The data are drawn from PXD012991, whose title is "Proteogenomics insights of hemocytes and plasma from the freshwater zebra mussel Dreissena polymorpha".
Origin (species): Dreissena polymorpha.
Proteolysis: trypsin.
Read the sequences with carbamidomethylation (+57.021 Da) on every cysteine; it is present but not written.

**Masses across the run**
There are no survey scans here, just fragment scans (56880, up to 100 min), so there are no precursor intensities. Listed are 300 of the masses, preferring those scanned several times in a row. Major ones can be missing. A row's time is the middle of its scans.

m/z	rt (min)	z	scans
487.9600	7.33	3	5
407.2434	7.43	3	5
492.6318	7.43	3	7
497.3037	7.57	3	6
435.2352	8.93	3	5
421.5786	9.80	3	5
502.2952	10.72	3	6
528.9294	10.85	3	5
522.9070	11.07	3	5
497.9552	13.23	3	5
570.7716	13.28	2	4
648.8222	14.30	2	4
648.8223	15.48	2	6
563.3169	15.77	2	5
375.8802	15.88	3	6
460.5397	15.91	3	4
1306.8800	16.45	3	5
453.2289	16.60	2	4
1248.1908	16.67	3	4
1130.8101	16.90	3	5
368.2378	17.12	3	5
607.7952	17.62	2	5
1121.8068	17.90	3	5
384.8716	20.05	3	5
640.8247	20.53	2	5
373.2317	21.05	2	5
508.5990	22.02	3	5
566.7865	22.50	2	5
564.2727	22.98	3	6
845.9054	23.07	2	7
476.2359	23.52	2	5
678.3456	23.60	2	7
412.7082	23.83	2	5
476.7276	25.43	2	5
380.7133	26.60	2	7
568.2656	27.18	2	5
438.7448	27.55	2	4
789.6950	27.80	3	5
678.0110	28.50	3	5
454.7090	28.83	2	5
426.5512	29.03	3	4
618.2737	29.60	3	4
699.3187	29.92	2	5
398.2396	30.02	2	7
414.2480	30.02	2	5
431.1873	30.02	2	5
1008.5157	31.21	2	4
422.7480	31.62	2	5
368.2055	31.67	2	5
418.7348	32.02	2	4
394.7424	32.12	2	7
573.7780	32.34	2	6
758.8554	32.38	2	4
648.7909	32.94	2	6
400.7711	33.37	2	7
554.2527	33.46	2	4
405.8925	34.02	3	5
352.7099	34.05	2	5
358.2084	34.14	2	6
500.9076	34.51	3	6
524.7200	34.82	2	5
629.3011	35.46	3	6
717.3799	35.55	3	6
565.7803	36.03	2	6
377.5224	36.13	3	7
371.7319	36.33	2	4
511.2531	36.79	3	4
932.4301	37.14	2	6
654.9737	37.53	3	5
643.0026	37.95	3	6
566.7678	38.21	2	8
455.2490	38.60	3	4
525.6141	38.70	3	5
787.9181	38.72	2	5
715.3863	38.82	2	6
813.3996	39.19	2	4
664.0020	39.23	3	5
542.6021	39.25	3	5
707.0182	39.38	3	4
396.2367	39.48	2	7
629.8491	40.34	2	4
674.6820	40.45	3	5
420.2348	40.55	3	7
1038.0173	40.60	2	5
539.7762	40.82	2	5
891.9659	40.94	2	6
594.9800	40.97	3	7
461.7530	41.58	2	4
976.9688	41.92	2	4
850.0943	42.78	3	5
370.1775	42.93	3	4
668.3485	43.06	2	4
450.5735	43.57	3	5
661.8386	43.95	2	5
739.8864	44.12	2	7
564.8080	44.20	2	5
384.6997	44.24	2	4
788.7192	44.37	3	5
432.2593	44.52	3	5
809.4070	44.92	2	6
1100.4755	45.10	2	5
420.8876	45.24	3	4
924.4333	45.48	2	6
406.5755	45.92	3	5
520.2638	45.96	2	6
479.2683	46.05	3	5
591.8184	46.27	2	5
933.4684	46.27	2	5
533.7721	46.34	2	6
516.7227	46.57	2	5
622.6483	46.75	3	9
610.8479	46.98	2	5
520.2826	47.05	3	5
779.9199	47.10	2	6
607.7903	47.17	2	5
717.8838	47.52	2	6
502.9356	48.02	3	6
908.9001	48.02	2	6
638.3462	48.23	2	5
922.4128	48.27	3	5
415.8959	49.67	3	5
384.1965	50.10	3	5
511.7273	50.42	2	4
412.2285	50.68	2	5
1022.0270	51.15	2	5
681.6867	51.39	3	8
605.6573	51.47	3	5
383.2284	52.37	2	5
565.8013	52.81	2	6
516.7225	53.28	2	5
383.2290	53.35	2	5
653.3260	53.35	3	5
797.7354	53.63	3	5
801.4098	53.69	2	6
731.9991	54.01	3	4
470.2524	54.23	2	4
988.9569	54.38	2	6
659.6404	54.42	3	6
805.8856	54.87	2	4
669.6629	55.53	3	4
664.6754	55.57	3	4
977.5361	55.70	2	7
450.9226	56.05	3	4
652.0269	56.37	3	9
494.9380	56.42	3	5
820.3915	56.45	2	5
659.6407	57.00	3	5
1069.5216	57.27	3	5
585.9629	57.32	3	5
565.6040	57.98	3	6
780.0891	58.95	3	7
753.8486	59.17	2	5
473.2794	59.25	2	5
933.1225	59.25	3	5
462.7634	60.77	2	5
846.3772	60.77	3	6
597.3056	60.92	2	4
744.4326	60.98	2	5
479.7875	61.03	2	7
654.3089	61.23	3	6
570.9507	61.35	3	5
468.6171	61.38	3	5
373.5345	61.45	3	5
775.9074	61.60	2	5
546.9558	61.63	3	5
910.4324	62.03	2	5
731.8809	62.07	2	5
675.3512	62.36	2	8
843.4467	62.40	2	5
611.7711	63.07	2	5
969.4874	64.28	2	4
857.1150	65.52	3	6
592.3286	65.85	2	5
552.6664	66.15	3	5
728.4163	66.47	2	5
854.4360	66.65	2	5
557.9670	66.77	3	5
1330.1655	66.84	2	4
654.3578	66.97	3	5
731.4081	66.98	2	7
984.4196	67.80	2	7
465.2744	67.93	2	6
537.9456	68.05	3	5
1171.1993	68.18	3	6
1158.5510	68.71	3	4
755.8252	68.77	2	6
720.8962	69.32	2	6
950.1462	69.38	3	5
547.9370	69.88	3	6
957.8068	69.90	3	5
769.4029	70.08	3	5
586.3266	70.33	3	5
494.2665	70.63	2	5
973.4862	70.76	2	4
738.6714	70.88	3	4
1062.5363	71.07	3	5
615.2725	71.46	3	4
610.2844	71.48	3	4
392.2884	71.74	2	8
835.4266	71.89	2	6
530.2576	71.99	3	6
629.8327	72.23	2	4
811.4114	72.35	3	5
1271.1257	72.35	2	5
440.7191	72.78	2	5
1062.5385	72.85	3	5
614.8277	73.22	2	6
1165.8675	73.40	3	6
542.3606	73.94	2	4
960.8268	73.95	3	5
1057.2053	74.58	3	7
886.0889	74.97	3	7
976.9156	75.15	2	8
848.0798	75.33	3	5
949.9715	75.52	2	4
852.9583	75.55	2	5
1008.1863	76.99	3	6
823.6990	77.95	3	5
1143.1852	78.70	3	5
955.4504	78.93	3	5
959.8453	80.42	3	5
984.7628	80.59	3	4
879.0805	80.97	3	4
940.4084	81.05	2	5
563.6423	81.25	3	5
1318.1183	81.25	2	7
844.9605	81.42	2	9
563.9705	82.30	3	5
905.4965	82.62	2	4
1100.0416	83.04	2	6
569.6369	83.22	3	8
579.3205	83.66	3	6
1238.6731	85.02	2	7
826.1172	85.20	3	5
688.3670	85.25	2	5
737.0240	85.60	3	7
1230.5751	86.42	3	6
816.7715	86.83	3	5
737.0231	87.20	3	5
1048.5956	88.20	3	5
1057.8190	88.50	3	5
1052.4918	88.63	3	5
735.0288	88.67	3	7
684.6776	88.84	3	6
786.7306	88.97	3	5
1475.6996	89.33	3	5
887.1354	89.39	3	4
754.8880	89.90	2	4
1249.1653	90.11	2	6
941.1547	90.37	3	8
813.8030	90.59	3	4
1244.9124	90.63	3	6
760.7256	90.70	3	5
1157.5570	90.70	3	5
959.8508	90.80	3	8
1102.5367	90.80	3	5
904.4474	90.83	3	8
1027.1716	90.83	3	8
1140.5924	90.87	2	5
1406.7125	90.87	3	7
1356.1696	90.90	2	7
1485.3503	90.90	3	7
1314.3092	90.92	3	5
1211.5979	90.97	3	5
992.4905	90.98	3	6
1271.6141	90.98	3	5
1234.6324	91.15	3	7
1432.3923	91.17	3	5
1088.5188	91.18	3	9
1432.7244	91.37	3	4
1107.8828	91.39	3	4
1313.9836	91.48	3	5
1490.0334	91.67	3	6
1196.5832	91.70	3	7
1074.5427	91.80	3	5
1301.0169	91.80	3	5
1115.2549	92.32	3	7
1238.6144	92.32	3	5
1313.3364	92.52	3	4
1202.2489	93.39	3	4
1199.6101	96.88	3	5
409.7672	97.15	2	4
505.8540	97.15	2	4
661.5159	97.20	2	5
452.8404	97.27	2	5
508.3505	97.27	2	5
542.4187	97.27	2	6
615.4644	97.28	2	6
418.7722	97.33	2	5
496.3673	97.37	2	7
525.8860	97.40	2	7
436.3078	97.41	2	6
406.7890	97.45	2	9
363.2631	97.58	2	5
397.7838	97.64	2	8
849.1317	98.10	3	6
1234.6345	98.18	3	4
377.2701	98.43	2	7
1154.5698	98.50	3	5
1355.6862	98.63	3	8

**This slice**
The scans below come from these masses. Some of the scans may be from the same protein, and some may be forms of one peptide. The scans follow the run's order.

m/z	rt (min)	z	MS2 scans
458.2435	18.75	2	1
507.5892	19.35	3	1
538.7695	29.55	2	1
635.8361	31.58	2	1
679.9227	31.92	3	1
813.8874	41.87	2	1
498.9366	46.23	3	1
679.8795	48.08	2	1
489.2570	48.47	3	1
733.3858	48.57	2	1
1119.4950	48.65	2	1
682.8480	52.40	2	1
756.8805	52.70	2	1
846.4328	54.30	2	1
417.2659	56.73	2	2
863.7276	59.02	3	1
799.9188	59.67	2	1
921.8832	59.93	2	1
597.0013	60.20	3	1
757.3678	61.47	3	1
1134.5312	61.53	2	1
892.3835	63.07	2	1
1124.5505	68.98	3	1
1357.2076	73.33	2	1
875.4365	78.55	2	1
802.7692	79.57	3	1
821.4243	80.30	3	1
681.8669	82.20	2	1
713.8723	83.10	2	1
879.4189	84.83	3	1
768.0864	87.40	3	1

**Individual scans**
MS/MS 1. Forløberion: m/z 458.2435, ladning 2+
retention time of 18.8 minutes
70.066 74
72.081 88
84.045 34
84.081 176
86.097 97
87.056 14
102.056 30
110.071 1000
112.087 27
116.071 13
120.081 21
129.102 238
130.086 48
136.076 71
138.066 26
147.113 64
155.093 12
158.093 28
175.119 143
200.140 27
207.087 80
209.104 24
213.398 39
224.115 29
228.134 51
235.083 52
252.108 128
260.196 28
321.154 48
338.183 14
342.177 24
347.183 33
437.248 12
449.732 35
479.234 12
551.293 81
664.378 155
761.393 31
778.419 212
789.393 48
Fragment annotation:
y1 +R 175.119
y2 +Y 338.183
y3 +V 437.248
y4 +N 551.293
y5 +I 664.378
y6 +N 778.419
b2 +HN 252.108
b4 +IN 479.234
y1-17 158.093
y2-17 321.154
y6-17 761.393
b2-17 235.083
b3-18 347.183
a2 224.115
prec-17^2+ 449.732
internal-NI-28 200.140
internal-NI 228.134
internal-NIN 342.177
immonium V 72.081
immonium L/I 86.097
immonium N 87.056
immonium H 110.071
immonium R-17 112.087
immonium Y 136.076
Peptide candidates:
1. HNINVYR, probability 0.99

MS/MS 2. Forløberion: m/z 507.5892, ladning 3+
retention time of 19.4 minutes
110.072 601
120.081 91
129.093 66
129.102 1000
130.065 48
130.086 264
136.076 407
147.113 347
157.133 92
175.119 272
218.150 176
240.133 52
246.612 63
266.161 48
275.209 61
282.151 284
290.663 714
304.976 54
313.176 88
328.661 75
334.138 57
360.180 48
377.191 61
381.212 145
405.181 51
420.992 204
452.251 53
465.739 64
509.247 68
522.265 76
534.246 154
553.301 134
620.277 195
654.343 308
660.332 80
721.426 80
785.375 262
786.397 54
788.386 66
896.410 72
Fragment annotation:
y1 +K 147.113
y2 +A 218.150
y3 +Y 381.212
y4 +A 452.251
y5 +T 553.301
y6 +T 654.343
y7 +M 785.375
b2 +HK 266.161
b4 +EN 509.247
y1-18 129.102
y1-17 130.086
y8-17 896.410
b3-18 377.191
b4-17^2+ 246.612
b6-17^2+ 360.180
internal-MTTA 405.181
immonium H 110.072
immonium Y 136.076
Peptide candidates:
1. HKENVQMTTAYAK, probability 0.99

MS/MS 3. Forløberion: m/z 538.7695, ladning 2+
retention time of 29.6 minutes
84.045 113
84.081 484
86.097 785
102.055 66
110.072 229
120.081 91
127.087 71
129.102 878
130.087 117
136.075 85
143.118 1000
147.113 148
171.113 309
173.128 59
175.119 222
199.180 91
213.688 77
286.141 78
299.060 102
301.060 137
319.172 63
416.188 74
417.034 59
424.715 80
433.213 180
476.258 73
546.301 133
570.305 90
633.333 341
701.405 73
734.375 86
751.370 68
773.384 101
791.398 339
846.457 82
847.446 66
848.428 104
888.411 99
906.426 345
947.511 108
Fragment annotation:
y1 +R 175.119
y3 +GS 319.172
y4 +N 433.213
y5 +I 546.301
y6 +S 633.333
y7 +T 734.375
y8 +G 791.398
y9 +D 906.426
b2 +GL 171.113
b3 +D 286.141
y4-17 416.188
y8-18 773.384
y9-18 888.411
a2 143.118
immonium L/I 86.097
Peptide candidates:
1. GLDGTSINGSR, probability 0.99

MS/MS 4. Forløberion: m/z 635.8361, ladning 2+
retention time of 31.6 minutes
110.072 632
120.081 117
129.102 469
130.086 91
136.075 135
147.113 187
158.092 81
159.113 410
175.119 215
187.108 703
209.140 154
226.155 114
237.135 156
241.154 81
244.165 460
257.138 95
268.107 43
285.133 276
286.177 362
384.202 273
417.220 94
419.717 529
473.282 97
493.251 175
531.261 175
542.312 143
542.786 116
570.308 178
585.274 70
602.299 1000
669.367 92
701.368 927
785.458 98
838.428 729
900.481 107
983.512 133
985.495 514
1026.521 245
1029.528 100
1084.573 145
Fragment annotation:
y1 +R 175.119
y5 417.220
y6 +N 531.261
y7 +A 602.299
y8 +V 701.368
y9 +H 838.428
y9^2+ 419.717
y10 +F 985.495
y10^2+ 493.251
y11 +V 1084.573
y11^2+ 542.786
b2 +SV 187.108
b3 +V 286.177
b5 +FH 570.308
b6 +V 669.367
y1-17 158.092
y7-17 585.274
a2 159.113
a5 542.312
internal-HV-28 209.140
internal-HV 237.135
internal-FH-28 257.138
internal-FH 285.133
internal-VFH 384.202
immonium H 110.072
immonium F 120.081
Peptide candidates:
1. SVVFHVANGGAGR, probability 0.99

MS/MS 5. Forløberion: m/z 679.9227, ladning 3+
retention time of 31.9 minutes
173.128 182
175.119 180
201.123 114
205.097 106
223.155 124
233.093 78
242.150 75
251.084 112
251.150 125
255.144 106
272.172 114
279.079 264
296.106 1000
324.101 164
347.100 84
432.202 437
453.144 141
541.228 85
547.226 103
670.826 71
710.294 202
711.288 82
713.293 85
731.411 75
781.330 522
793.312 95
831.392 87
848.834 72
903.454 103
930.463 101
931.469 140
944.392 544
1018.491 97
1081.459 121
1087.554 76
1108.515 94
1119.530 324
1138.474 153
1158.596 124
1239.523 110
Fragment annotation:
y1 +R 175.119
y2 +P 272.172
y3 +C 432.202
y4 +D 547.226
y5 +Y 710.294
y6 +A 781.330
y7 +Y 944.392
y8 +H 1081.459
y8^2+ 541.228
y9 +G 1138.474
y10 +T 1239.523
y12^2+ +GE 713.293
y13^2+ +C 793.312
b2 +CY 324.101
b3 +E 453.144
y2-17 255.144
y14-18^2+ 848.834
a2 296.106
internal-ECG 347.100
Peptide candidates:
1. CYECGETGHYAYDCPR, probability 0.99

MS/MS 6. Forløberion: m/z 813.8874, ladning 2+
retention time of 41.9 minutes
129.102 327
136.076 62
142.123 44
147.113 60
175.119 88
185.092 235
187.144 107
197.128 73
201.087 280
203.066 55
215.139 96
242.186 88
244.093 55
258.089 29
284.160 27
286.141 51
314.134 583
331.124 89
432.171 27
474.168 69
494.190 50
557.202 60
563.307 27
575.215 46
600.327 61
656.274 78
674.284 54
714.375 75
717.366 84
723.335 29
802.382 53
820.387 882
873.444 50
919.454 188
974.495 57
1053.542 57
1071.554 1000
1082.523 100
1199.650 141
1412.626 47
Fragment annotation:
y1 +K 147.113
y5 563.307
y6 +C 723.335
y7 +P 820.387
y8 +V 919.454
y9 +Y 1082.523
y12 +SDQ 1412.626
b2 +LT 215.139
y1-18 129.102
y7-18 802.382
b2-18 197.128
b3-18 284.160
a2 187.144
internal-SDQ 331.124
internal-TSDQ 432.171
internal-PCSE 474.168
internal-SDQY 494.190
internal-PCSET 575.215
internal-PCSETV 674.284
immonium Y 136.076
Peptide candidates:
1. LTSDQYVPCSETVK, probability 0.99

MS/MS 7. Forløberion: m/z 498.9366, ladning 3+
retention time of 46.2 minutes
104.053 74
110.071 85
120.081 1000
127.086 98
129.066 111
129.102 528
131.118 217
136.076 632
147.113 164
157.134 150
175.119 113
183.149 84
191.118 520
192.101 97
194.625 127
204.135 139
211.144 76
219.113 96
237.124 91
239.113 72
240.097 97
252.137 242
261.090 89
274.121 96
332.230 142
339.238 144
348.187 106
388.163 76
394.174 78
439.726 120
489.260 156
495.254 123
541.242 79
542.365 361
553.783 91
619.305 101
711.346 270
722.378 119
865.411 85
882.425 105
Fragment annotation:
y1 +K 147.113
y2 +G 204.135
y3 +K 332.230
y5 +PL 542.365
b2 +AF 219.113
y1-18 129.102
a2 191.118
internal-LP-28 183.149
internal-LP 211.144
internal-PLK 339.238
immonium F 120.081
immonium Y 136.076
Peptide candidates:
1. AFYTDQNLPLKGK, probability 0.90

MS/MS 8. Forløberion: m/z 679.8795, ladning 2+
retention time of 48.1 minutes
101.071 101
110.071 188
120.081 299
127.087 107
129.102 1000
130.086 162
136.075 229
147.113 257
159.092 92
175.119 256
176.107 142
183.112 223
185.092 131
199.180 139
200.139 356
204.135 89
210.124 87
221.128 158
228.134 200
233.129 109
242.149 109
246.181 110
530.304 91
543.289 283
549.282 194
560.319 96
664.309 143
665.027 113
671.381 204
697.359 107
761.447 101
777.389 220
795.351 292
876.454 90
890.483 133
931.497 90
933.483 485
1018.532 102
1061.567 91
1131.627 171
Fragment annotation:
y1 +K 147.113
y2 +V 246.181
y7 761.447
y8 +E 890.483
y9 +Q 1018.532
y10 +L 1131.627
b2 +QV 228.134
y1-18 129.102
y1-17 130.086
b2-18 210.124
a1 101.071
a2 200.139
Peptide candidates:
1. QVLQETEATIVK, probability 0.99

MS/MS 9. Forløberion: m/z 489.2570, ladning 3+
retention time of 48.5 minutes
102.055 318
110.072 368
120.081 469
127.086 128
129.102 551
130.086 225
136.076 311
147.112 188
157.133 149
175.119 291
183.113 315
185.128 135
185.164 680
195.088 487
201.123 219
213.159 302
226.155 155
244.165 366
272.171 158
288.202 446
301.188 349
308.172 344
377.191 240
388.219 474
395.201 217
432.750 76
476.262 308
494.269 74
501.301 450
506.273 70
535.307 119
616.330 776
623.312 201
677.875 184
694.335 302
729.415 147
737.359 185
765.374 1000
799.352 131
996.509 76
Fragment annotation:
y1 +K 147.112
y2 +P 244.165
y3 +G 301.188
y4 +S 388.219
y5 +L 501.301
y6 +D 616.330
y7 +I 729.415
b2 +GH 195.088
b3 +L 308.172
b4 +S 395.201
b5 +V 494.269
b6 +E 623.312
b7 +N 737.359
y1-18 129.102
y1-17 130.086
y2-18 226.155
b4-18 377.191
b5-18 476.262
internal-LS-18 183.113
internal-LS 201.123
immonium E 102.055
immonium H 110.072
Peptide candidates:
1. GHLSVENIDLSGPK, probability 0.90

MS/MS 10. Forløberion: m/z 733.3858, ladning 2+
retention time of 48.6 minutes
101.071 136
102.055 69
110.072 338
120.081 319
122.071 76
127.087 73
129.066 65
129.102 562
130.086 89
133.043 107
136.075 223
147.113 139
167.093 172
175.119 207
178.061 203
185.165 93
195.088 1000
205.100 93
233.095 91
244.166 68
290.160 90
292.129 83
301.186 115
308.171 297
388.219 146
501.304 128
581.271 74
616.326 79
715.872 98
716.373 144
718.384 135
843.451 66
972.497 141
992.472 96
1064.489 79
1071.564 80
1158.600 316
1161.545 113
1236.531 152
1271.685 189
The same neutral mass as scan 9, in a different charge state and at about the same time. The peaks in common include scan 9's b2, b3, y1, y2, y3, y4, y5 and y6.
Fragment annotation:
y1 +K 147.113
y2 +P 244.166
y3 +G 301.186
y4 +S 388.219
y5 +L 501.304
y6 +D 616.326
y8 +NI 843.451
y9 +E 972.497
y10 +V 1071.564
y11 +S 1158.600
y12 +L 1271.685
b2 +GH 195.088
b3 +L 308.171
y1-18 129.102
y1-17 130.086
b3-18 290.160
a2 167.093
immonium E 102.055
immonium H 110.072
Peptide candidates:
1. GHLSVENIDLSGPK, probability 0.99

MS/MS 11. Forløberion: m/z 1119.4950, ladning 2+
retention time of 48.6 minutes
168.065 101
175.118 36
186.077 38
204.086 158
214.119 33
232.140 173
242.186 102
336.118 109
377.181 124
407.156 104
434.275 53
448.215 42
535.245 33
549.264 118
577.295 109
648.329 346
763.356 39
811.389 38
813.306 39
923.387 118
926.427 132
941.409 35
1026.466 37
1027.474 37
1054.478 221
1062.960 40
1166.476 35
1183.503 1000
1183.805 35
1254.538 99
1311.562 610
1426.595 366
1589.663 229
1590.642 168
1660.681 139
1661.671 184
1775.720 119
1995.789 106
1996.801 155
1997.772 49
Fragment annotation:
y1 +R 175.118
y2 +G 232.140
y4 +SE 448.215
y5 +T 549.264
y7 +DV 763.356
y8 +C 923.387
y10 +PY 1183.503
y11 +A 1254.538
y12 +G 1311.562
y13 +D 1426.595
y15 +AY 1660.681
y16 +D 1775.720
y18 +GY 1995.789
b2 +LK 242.186
b5 +GYD 577.295
b6 +A 648.329
b7 +Y 811.389
b8 +D 926.427
b10 +GA 1054.478
b14 1589.663
y10-17 1166.476
internal-GYD 336.118
internal-GYDA 407.156
y15 isotope 1661.671
y18 isotope 1996.801
Peptide candidates:
1. LKGYDAYDGAPYCDVTSEGR via the M+1 peak, probability 0.99

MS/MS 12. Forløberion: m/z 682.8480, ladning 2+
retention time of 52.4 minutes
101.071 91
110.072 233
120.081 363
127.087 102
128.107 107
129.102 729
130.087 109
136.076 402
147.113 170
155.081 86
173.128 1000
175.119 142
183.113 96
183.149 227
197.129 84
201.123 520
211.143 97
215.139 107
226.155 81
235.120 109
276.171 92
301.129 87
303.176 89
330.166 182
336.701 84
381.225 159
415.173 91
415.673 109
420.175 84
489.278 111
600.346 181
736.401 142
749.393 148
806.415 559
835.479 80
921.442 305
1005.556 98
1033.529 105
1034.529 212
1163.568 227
Fragment annotation:
y1 +R 175.119
y3 +AG 303.176
y5 +SV 489.278
y7 +PY 749.393
y8 +G 806.415
y9 +D 921.442
y10 +L 1034.529
y11 +E 1163.568
b2 +TV 201.123
b3 +E 330.166
b2-18 183.113
a2 173.128
internal-GP-28 127.087
internal-GP 155.081
immonium Y 136.076
Peptide candidates:
1. TVELDGPYSVAGR via the M+1 peak, probability 0.99

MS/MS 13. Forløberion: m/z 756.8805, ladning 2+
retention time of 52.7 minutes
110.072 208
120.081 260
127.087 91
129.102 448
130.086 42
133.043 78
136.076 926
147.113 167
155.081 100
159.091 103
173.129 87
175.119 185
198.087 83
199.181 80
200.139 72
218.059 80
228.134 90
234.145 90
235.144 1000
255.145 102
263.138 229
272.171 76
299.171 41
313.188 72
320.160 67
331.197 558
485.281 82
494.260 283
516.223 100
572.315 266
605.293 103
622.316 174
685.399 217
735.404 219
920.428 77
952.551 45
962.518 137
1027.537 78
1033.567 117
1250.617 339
Fragment annotation:
y1 +K 147.113
y2 +S 234.145
y3 +P 331.197
y4 +Y 494.260
y5 +Q 622.316
y6 +I 735.404
y9 +ANI 1033.567
y11 +GC 1250.617
b2 +YV 263.138
b3 +G 320.160
y1-18 129.102
y1-17 130.086
y3-18 313.188
y5-17 605.293
a2 235.144
internal-NI-28 200.139
internal-GC 218.059
internal-NI 228.134
internal-ANI 299.171
immonium C(cam) 133.043
immonium Y 136.076
Peptide candidates:
1. YVGCANIIQYPSK, probability 0.99

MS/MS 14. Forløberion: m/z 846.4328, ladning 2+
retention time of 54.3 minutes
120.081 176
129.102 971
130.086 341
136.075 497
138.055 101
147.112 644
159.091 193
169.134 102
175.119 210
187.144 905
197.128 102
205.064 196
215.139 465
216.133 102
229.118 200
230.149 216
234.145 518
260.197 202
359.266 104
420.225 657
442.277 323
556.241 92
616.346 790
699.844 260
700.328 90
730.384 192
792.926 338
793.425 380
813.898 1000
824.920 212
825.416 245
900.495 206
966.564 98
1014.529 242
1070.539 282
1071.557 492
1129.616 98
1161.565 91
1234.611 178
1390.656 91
Fragment annotation:
y1 +K 147.112
y2 +S 234.145
y3 +W 420.225
y5 +PV 616.346
y6 +N 730.384
y8 +GL 900.495
y9 +N 1014.529
y10 +M[+15.9949] 1161.565
y12 +TQ 1390.656
b2 +TL 215.139
y1-18 129.102
y1-17 130.086
y2-18 216.133
b2-18 197.128
a2 187.144
immonium W 159.091
Peptide candidates:
1. TLSTQM[+15.9949]NGLNPVWSK, probability 0.90

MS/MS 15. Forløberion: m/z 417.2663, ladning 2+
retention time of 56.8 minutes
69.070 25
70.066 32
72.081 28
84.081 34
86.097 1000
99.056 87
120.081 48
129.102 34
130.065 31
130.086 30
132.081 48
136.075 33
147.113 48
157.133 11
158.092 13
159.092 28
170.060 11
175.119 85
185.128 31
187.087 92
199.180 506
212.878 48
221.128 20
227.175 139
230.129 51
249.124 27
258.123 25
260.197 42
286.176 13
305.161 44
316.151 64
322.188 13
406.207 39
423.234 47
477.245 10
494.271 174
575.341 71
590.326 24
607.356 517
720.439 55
Fragment annotation:
y1 +R 175.119
y2 +F 322.188
y3 +T 423.234
y4 +A 494.271
y5 +L 607.356
y6 +I 720.439
b2 +II 227.175
y1-17 158.092
y2-17 305.161
y3-17 406.207
y4-17 477.245
y5-17 590.326
a2 199.180
internal-LA-28 157.133
internal-LA 185.128
internal-TF-28 221.128
internal-TF 249.124
internal-LAT 286.176
immonium L/I 86.097
immonium F 120.081
Peptide candidates:
1. IILATFR, probability 0.98

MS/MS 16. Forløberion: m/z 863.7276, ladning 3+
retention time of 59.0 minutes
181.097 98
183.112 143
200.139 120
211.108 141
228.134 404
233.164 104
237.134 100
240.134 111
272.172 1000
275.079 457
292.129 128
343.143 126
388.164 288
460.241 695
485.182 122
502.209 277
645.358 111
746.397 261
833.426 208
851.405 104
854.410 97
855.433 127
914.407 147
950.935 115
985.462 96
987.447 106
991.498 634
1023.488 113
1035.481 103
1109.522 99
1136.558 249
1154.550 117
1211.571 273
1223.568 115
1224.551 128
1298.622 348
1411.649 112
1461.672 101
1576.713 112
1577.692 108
Fragment annotation:
y4 460.241
y6 +GK 645.358
y7 +T 746.397
y8 +S 833.426
y10 +GT 991.498
y11 +Y 1154.550
y12 +G 1211.571
y13 +S 1298.622
y14 +Y 1461.672
y15 +D 1576.713
y18^2+ +FSY 987.447
b2 +IN 228.134
b3 +C 388.164
b4 +N 502.209
y11-18 1136.558
y19-17^2+ 1035.481
b2-17 211.108
b4-17 485.182
a2 200.139
internal-NC 275.079
Peptide candidates:
1. INCNIFSYDYSGYGTSTGKPSEK via the M+1 peak, probability 0.99

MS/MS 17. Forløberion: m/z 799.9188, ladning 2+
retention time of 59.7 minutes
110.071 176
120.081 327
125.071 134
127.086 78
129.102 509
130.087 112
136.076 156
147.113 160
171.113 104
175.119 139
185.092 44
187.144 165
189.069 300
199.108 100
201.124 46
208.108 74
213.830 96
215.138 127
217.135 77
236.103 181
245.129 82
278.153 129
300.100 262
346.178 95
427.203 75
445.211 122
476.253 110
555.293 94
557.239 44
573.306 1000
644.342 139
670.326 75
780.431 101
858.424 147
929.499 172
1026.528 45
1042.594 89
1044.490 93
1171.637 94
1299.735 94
Fragment annotation: none
Peptide candidates: no reliable match

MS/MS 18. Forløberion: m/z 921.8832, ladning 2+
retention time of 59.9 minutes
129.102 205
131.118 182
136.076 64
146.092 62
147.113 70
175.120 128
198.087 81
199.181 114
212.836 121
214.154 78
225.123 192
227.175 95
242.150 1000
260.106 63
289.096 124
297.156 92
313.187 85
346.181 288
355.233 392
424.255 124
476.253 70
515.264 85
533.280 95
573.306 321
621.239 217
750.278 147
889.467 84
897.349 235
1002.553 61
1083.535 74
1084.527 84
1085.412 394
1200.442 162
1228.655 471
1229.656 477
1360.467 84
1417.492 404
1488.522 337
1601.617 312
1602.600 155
Fragment annotation:
y1 +R 175.120
y3 +NG 346.181
y5 +CD 621.239
y6 +E 750.278
y7 +F 897.349
y9 +GM 1085.412
y10 +D 1200.442
y11 +C 1360.467
y12 +G 1417.492
y13 +A 1488.522
y14 +L 1601.617
b2 +IQ 242.150
b3 +L 355.233
b2-17 225.123
a2 214.154
internal-AGC 289.096
internal-QLA 313.187
Peptide candidates:
1. IQLAGCDGMFECDNGR, probability 0.99

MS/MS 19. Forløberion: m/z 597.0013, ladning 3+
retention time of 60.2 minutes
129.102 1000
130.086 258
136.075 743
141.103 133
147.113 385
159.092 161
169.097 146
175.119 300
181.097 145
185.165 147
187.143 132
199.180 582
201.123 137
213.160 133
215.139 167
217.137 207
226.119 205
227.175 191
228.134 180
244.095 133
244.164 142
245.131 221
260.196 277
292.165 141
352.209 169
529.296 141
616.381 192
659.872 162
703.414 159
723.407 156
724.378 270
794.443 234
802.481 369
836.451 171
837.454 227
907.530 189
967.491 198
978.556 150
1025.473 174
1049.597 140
Fragment annotation:
y1 +R 175.119
y6 616.381
y8 +SV 802.481
b5 529.296
b2-18 169.097
Peptide candidates:
1. SVKVDPM[+15.9949]TISVTVIGAR, probability 0.85

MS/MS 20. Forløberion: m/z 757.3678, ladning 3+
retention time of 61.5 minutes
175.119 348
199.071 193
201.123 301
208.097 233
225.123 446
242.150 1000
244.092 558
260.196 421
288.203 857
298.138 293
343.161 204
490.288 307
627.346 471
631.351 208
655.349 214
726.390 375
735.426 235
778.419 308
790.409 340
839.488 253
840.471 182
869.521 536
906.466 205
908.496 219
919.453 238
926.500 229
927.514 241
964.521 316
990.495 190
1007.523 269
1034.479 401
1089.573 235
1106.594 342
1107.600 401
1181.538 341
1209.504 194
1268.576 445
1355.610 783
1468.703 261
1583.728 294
Fragment annotation:
y2 +IK 260.196
y4 +TE 490.288
y5 +H 627.346
y6 +Y 790.409
y7 +E 919.453
y8 +D 1034.479
y9 +F 1181.538
y10 +S 1268.576
y11 +S 1355.610
y12 +L 1468.703
y13 +D 1583.728
b2 +LQ 242.150
b2-17 225.123
internal-LS 201.123
internal-QD 244.092
internal-VQD 343.161
Peptide candidates:
1. LQESVQDLSSFDEYHTEIK via the M+2 peak, probability 0.99

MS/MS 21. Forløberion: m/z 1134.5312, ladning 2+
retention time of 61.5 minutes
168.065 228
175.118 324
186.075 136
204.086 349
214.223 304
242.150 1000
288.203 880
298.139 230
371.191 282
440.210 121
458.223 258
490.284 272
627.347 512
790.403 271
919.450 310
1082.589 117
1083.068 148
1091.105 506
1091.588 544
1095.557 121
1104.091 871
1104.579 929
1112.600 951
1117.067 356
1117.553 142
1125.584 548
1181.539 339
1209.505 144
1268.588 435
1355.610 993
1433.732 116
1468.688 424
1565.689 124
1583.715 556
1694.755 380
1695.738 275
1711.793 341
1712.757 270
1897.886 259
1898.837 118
Fragment annotation:
y4 490.284
y5 +H 627.347
y6 +Y 790.403
y7 +E 919.450
y9 +FD 1181.539
y10 +S 1268.588
y11 +S 1355.610
y12 +L 1468.688
y13 +D 1583.715
y14 +Q 1711.793
y16 +SV 1897.886
b2 +LQ 242.150
b3 +E 371.191
b4 +S 458.223
y13-18 1565.689
y14-17 1694.755
b4-18 440.210
Peptide candidates:
1. LQESVQDLSSFDEYHTEIK, probability 0.90

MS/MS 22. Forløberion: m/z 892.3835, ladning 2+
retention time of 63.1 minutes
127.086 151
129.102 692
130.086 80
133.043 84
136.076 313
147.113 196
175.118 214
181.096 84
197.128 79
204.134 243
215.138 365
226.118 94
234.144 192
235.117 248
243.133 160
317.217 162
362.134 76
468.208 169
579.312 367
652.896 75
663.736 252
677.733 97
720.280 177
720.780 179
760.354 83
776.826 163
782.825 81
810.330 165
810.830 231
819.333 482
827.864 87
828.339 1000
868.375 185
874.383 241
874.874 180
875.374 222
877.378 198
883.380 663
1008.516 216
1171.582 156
Fragment annotation: none
Peptide candidates: no confident match

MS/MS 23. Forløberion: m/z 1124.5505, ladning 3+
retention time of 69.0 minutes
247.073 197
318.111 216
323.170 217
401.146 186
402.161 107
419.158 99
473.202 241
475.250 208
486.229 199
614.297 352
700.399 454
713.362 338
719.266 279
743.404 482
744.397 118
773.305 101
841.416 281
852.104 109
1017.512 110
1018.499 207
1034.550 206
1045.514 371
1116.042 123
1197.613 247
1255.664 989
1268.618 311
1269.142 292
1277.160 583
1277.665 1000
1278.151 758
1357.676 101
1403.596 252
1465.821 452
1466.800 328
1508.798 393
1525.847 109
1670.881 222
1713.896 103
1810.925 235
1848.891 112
Fragment annotation: none
Peptide candidates: not identified

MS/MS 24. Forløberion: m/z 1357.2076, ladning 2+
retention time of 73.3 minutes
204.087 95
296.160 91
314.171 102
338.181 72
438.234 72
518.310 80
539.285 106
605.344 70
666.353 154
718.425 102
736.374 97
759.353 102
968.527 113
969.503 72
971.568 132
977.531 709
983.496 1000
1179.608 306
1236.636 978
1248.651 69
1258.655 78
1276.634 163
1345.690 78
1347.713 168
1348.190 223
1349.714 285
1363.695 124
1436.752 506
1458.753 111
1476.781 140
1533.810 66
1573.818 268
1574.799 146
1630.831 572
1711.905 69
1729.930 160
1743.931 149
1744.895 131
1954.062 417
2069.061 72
Fragment annotation: none
Peptide candidates: none found

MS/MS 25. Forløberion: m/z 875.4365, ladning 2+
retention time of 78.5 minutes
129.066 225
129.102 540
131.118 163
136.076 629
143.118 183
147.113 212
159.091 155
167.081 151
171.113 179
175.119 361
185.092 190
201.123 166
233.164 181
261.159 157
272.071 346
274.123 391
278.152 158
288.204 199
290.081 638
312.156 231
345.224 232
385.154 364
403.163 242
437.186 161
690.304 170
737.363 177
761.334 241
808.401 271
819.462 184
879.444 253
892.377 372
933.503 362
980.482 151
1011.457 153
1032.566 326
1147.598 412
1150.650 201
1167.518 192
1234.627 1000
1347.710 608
Fragment annotation:
y1 +R 175.119
y2 +L 288.204
y7 819.462
y8 +N 933.503
y9 +V 1032.566
y10 +D 1147.598
y11 +S 1234.627
y12 +L 1347.710
b2 +EC 290.081
b3 +I 403.163
b2-18 272.071
b3-18 385.154
internal-LS 201.123
internal-CI 274.123
Peptide candidates:
1. ECILSDVNSLTTELR, probability 0.99

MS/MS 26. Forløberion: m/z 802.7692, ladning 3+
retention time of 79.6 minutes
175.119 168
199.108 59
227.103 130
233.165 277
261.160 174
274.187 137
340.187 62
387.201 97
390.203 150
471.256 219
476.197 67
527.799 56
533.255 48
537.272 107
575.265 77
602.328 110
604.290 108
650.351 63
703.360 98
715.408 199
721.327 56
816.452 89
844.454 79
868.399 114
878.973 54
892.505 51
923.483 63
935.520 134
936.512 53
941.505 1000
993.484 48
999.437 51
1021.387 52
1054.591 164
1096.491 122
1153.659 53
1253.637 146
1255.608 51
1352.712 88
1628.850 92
Fragment annotation:
y1 +R 175.119
y3 +PD 387.201
y5 +SK 602.328
y6 +I 715.408
y7 +E 844.454
y8 +P 941.505
y8^2+ 471.256
y9 +L 1054.591
y9^2+ 527.799
y10 +V 1153.659
y14 1628.850
y15^2+ +K 878.973
y16^2+ +I 935.520
b2 +FL 261.160
b3 +E 390.203
b4 +F 537.272
b5 +I 650.351
b10 1253.637
b11 +V 1352.712
a2 233.165
internal-PE-28 199.108
internal-PE 227.103
internal-LPE 340.187
internal-PFCA 476.197
internal-KPFC 533.255
internal-PFCAV 575.265
Peptide candidates:
1. FLEFIKPFCAVLPEISKPDR, probability 0.99

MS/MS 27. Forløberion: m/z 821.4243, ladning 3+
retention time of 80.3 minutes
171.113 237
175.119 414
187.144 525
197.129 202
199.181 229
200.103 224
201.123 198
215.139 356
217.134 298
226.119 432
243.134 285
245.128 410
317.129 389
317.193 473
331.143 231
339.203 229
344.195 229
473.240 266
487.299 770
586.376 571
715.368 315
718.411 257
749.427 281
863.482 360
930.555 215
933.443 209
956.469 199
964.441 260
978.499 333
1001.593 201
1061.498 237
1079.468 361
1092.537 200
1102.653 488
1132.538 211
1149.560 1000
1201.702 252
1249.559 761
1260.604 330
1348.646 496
Fragment annotation:
y7 964.441
y8 +D 1079.468
y11 +VGL 1348.646
b2 +LG 171.113
Peptide candidates:
1. LGNPFVEIEIVGLDCDNNKWK via the M+2 peak, probability 0.85
2. LGN[+0.9840]PFVEIEIVGLDCDNNKWK via the M+1 peak, probability 0.05
The 1 Da shift has two readings: isotope or deamidation.

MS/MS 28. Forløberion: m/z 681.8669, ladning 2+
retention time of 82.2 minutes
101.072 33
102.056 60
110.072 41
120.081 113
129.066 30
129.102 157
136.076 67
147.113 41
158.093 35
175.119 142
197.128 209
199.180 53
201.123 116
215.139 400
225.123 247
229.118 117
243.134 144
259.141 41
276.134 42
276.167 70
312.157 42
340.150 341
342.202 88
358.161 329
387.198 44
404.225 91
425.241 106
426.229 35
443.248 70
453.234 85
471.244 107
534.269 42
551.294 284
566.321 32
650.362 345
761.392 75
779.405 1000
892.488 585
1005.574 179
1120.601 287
Fragment annotation:
y1 +R 175.119
y2 +T 276.167
y3 +Q 404.225
y4 +F 551.294
y5 +V 650.362
y6 +E 779.405
y7 +I 892.488
y8 +L 1005.574
y9 +D 1120.601
b2 +EL 243.134
b3 +D 358.161
b4 +L 471.244
y1-17 158.093
y2-17 259.141
y3-17 387.198
y4-17 534.269
y6-18 761.392
b2-18 225.123
b3-18 340.150
b4-18 453.234
b5-18 566.321
a1 102.056
a2 215.139
a4 443.248
internal-LD-28 201.123
internal-LD 229.118
internal-FQ 276.134
internal-LDL 342.202
immonium Q 101.072
immonium F 120.081
Peptide candidates:
1. ELDLIEVFQTR, probability 0.99

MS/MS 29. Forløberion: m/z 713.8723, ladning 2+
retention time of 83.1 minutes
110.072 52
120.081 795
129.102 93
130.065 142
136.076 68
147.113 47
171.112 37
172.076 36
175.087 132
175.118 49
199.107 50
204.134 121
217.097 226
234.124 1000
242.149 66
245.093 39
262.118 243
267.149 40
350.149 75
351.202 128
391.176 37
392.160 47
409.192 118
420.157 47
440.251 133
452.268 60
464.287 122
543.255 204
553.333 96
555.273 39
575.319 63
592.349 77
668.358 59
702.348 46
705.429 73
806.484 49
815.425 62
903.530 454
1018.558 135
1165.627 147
Fragment annotation:
y1 +K 147.113
y2 +G 204.134
y3 +F 351.202
y4 +L 464.287
y5 +Q 592.349
y6 +L 705.429
y7 +T 806.484
y8 +P 903.530
y8^2+ 452.268
y9 +D 1018.558
y10 +F 1165.627
b2 +NF 262.118
b3 +F 409.192
y1-18 129.102
y5-17 575.319
b2-17 245.093
b3-18 391.176
b3-17 392.160
a2 234.124
internal-PT-28 171.112
internal-PT 199.107
internal-LQ 242.149
internal-PTLQ 440.251
internal-PTLQL 553.333
immonium F 120.081
Peptide candidates:
1. NFFDPTLQLFGK, probability 0.99

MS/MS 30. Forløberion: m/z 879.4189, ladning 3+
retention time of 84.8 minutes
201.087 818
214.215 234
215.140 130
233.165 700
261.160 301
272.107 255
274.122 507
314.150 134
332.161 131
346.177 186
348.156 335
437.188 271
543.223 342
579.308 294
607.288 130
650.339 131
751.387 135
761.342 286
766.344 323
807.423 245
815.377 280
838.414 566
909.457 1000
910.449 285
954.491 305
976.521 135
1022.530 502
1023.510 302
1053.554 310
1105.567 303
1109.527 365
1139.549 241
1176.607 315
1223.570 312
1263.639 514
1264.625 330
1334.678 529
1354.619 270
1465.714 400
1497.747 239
Fragment annotation:
y9 976.521
y10 +E 1105.567
y11 +A 1176.607
y12 +S 1263.639
y13 +A 1334.678
y14 +M 1465.714
b2 +AE 201.087
b3 +F 348.156
Peptide candidates:
1. AEFLEDVDSYMASAEETAESALKK via the M+2 peak, probability 0.90
2. LCYVALDFDQEMQIASTSSSLEK via the M+1 peak, probability 0.05
More than one sequence is compatible with the scan.

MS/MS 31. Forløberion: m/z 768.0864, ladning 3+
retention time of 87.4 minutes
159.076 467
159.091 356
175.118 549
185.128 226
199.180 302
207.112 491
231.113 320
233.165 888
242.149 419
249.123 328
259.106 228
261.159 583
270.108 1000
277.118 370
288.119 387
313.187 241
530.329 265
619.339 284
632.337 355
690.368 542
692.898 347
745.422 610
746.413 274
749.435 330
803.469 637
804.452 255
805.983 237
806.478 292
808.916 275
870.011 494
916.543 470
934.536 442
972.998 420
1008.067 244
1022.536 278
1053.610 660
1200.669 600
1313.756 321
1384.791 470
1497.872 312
Fragment annotation:
y5 619.339
y8 +LLA 916.543
y9 +H 1053.610
y10 +F 1200.669
y11 +L 1313.756
y12 +A 1384.791
y12^2+ 692.898
y13 +I 1497.872
y13^2+ 749.435
y14^2+ +I 805.983
y16^2+ +GA 870.011
y17^2+ +E 934.536
y18^2+ +F 1008.067
b2 +GT 159.076
b3 +E 288.119
b3-18 270.108
internal-AI 185.128
internal-LF-28 233.165
internal-GAI 242.149
internal-EF-28 249.123
internal-EF-18 259.106
internal-LF 261.159
internal-EF 277.118
y14^2+ isotope 806.478
Peptide candidates:
1. GTEFEGAIIALFHLLATKQDK, probability 0.99

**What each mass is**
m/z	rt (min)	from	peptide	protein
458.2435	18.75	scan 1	HNINVYR	Uncharacterized protein (A0A9D4K7M1)
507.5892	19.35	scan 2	HKENVQMTTAYAK	Superoxide dismutase copper/zinc binding domain-containing protein (A0A9D4EWW4)
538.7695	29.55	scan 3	GLDGTSINGSR	Uncharacterized protein (A0A9D4N7S5)
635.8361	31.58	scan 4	SVVFHVANGGAGR	Superoxide dismutase copper/zinc binding domain-containing protein (A0A9D4EWW4)
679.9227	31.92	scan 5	CYECGETGHYAYDCPR	Uncharacterized protein (A0A9D4N7S5)
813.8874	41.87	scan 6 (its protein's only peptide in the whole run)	LTSDQYVPCSETVK	MARVEL domain-containing protein (A0A9D4BU05) (rests on one peptide)
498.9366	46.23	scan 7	AFYTDQNLPLKGK	Superoxide dismutase copper/zinc binding domain-containing protein (A0A9D4EWW4)
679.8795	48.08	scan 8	QVLQETEATIVK	Phosphoinositide phospholipase C (A0A9D4E3A2)
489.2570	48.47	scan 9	GHLSVENIDLSGPK	Superoxide dismutase copper/zinc binding domain-containing protein (A0A9D4EWW4)
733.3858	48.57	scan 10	GHLSVENIDLSGPK	Superoxide dismutase copper/zinc binding domain-containing protein (A0A9D4EWW4)
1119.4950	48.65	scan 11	LKGYDAYDGAPYCDVTSEGR via the M+1 peak	Uncharacterized protein (A0A9D4K7M1)
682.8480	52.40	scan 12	TVELDGPYSVAGR via the M+1 peak	Superoxide dismutase copper/zinc binding domain-containing protein (A0A9D4EWW4)
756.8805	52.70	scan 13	YVGCANIIQYPSK	Superoxide dismutase copper/zinc binding domain-containing protein (A0A9D4EWW4)
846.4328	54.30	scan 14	TLSTQM[+15.9949]NGLNPVWSK	Phosphoinositide phospholipase C (A0A9D4E3A2)
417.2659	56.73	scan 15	IILATFR	ATPase V1 complex subunit H C-terminal domain-containing protein (A0A9D4I3D5)
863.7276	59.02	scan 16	INCNIFSYDYSGYGTSTGKPSEK via the M+1 peak	palmitoyl-protein hydrolase (A0A9D4KFG7)
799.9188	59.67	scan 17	no label	-
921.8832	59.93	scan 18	IQLAGCDGMFECDNGR	Uncharacterized protein (A0A9D4LS31)
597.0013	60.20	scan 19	SVKVDPM[+15.9949]TISVTVIGAR	Phosphoinositide phospholipase C (A0A9D4E3A2)
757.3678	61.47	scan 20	LQESVQDLSSFDEYHTEIK via the M+2 peak	ATPase V1 complex subunit H C-terminal domain-containing protein (A0A9D4I3D5)
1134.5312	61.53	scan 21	LQESVQDLSSFDEYHTEIK	ATPase V1 complex subunit H C-terminal domain-containing protein (A0A9D4I3D5)
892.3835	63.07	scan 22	no label	-
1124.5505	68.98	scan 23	no label	-
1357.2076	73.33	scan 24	no label	-
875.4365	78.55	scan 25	ECILSDVNSLTTELR	Uncharacterized protein (A0A9D4LS31)
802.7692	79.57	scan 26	FLEFIKPFCAVLPEISKPDR	Translocon Sec61/SecY plug domain-containing protein (A0A9D4RBL5)
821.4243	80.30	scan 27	LGNPFVEIEIVGLDCDNNKWK via the M+2 peak	Phosphoinositide phospholipase C (A0A9D4E3A2)
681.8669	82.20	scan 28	ELDLIEVFQTR	palmitoyl-protein hydrolase (A0A9D4KFG7)
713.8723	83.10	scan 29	NFFDPTLQLFGK	Superoxide dismutase copper/zinc binding domain-containing protein (A0A9D4EWW4)
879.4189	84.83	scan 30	AEFLEDVDSYMASAEETAESALKK via the M+2 peak	Prefoldin subunit 3 (A0A9D4HVI8)
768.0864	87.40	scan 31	GTEFEGAIIALFHLLATKQDK	Translocon Sec61/SecY plug domain-containing protein (A0A9D4RBL5)

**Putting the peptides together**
- Scans 1 and 11: 2 peptides of Uncharacterized protein (DPMN_107826, A0A9D4K7M1). These scans cover residues 66-85 and 186-192 of its 206 residues.
- Scans 2, 4, 7, 9, 10, 12, 13 and 29: 7 peptides of Superoxide dismutase copper/zinc binding domain-containing protein (DPMN_165304, A0A9D4EWW4). These scans cover residues 75-88, 232-244, 260-272, 383-394, 420-432, 710-722 and 884-896 of its 1017 residues.
- Scans 3 and 5: 2 peptides of Uncharacterized protein (DPMN_012858, A0A9D4N7S5). These scans cover residues 64-74 and 112-127 of its 199 residues.
- Scans 8, 14, 19 and 27: 4 peptides of Phosphoinositide phospholipase C (DPMN_174370, A0A9D4E3A2). These scans cover residues 176-192, 201-236 and 350-361 of its 369 residues.
- Scans 15, 20 and 21: 2 peptides of ATPase V1 complex subunit H C-terminal domain-containing protein (DPMN_183171, A0A9D4I3D5). These scans cover residues 337-343 and 395-413 of its 540 residues.
- Scans 16 and 28: 2 peptides of palmitoyl-protein hydrolase (DPMN_107600, A0A9D4KFG7). These scans cover residues 62-72 and 118-140 of its 288 residues.
- Scans 18 and 25: 2 peptides of Uncharacterized protein (DPMN_025763, A0A9D4LS31). These scans cover residues 494-508 and 520-535 of its 943 residues.
- Scans 26 and 31: 2 peptides of Translocon Sec61/SecY plug domain-containing protein (DPMN_023268, A0A9D4RBL5). These scans cover residues 5-24 and 206-226 of its 476 residues.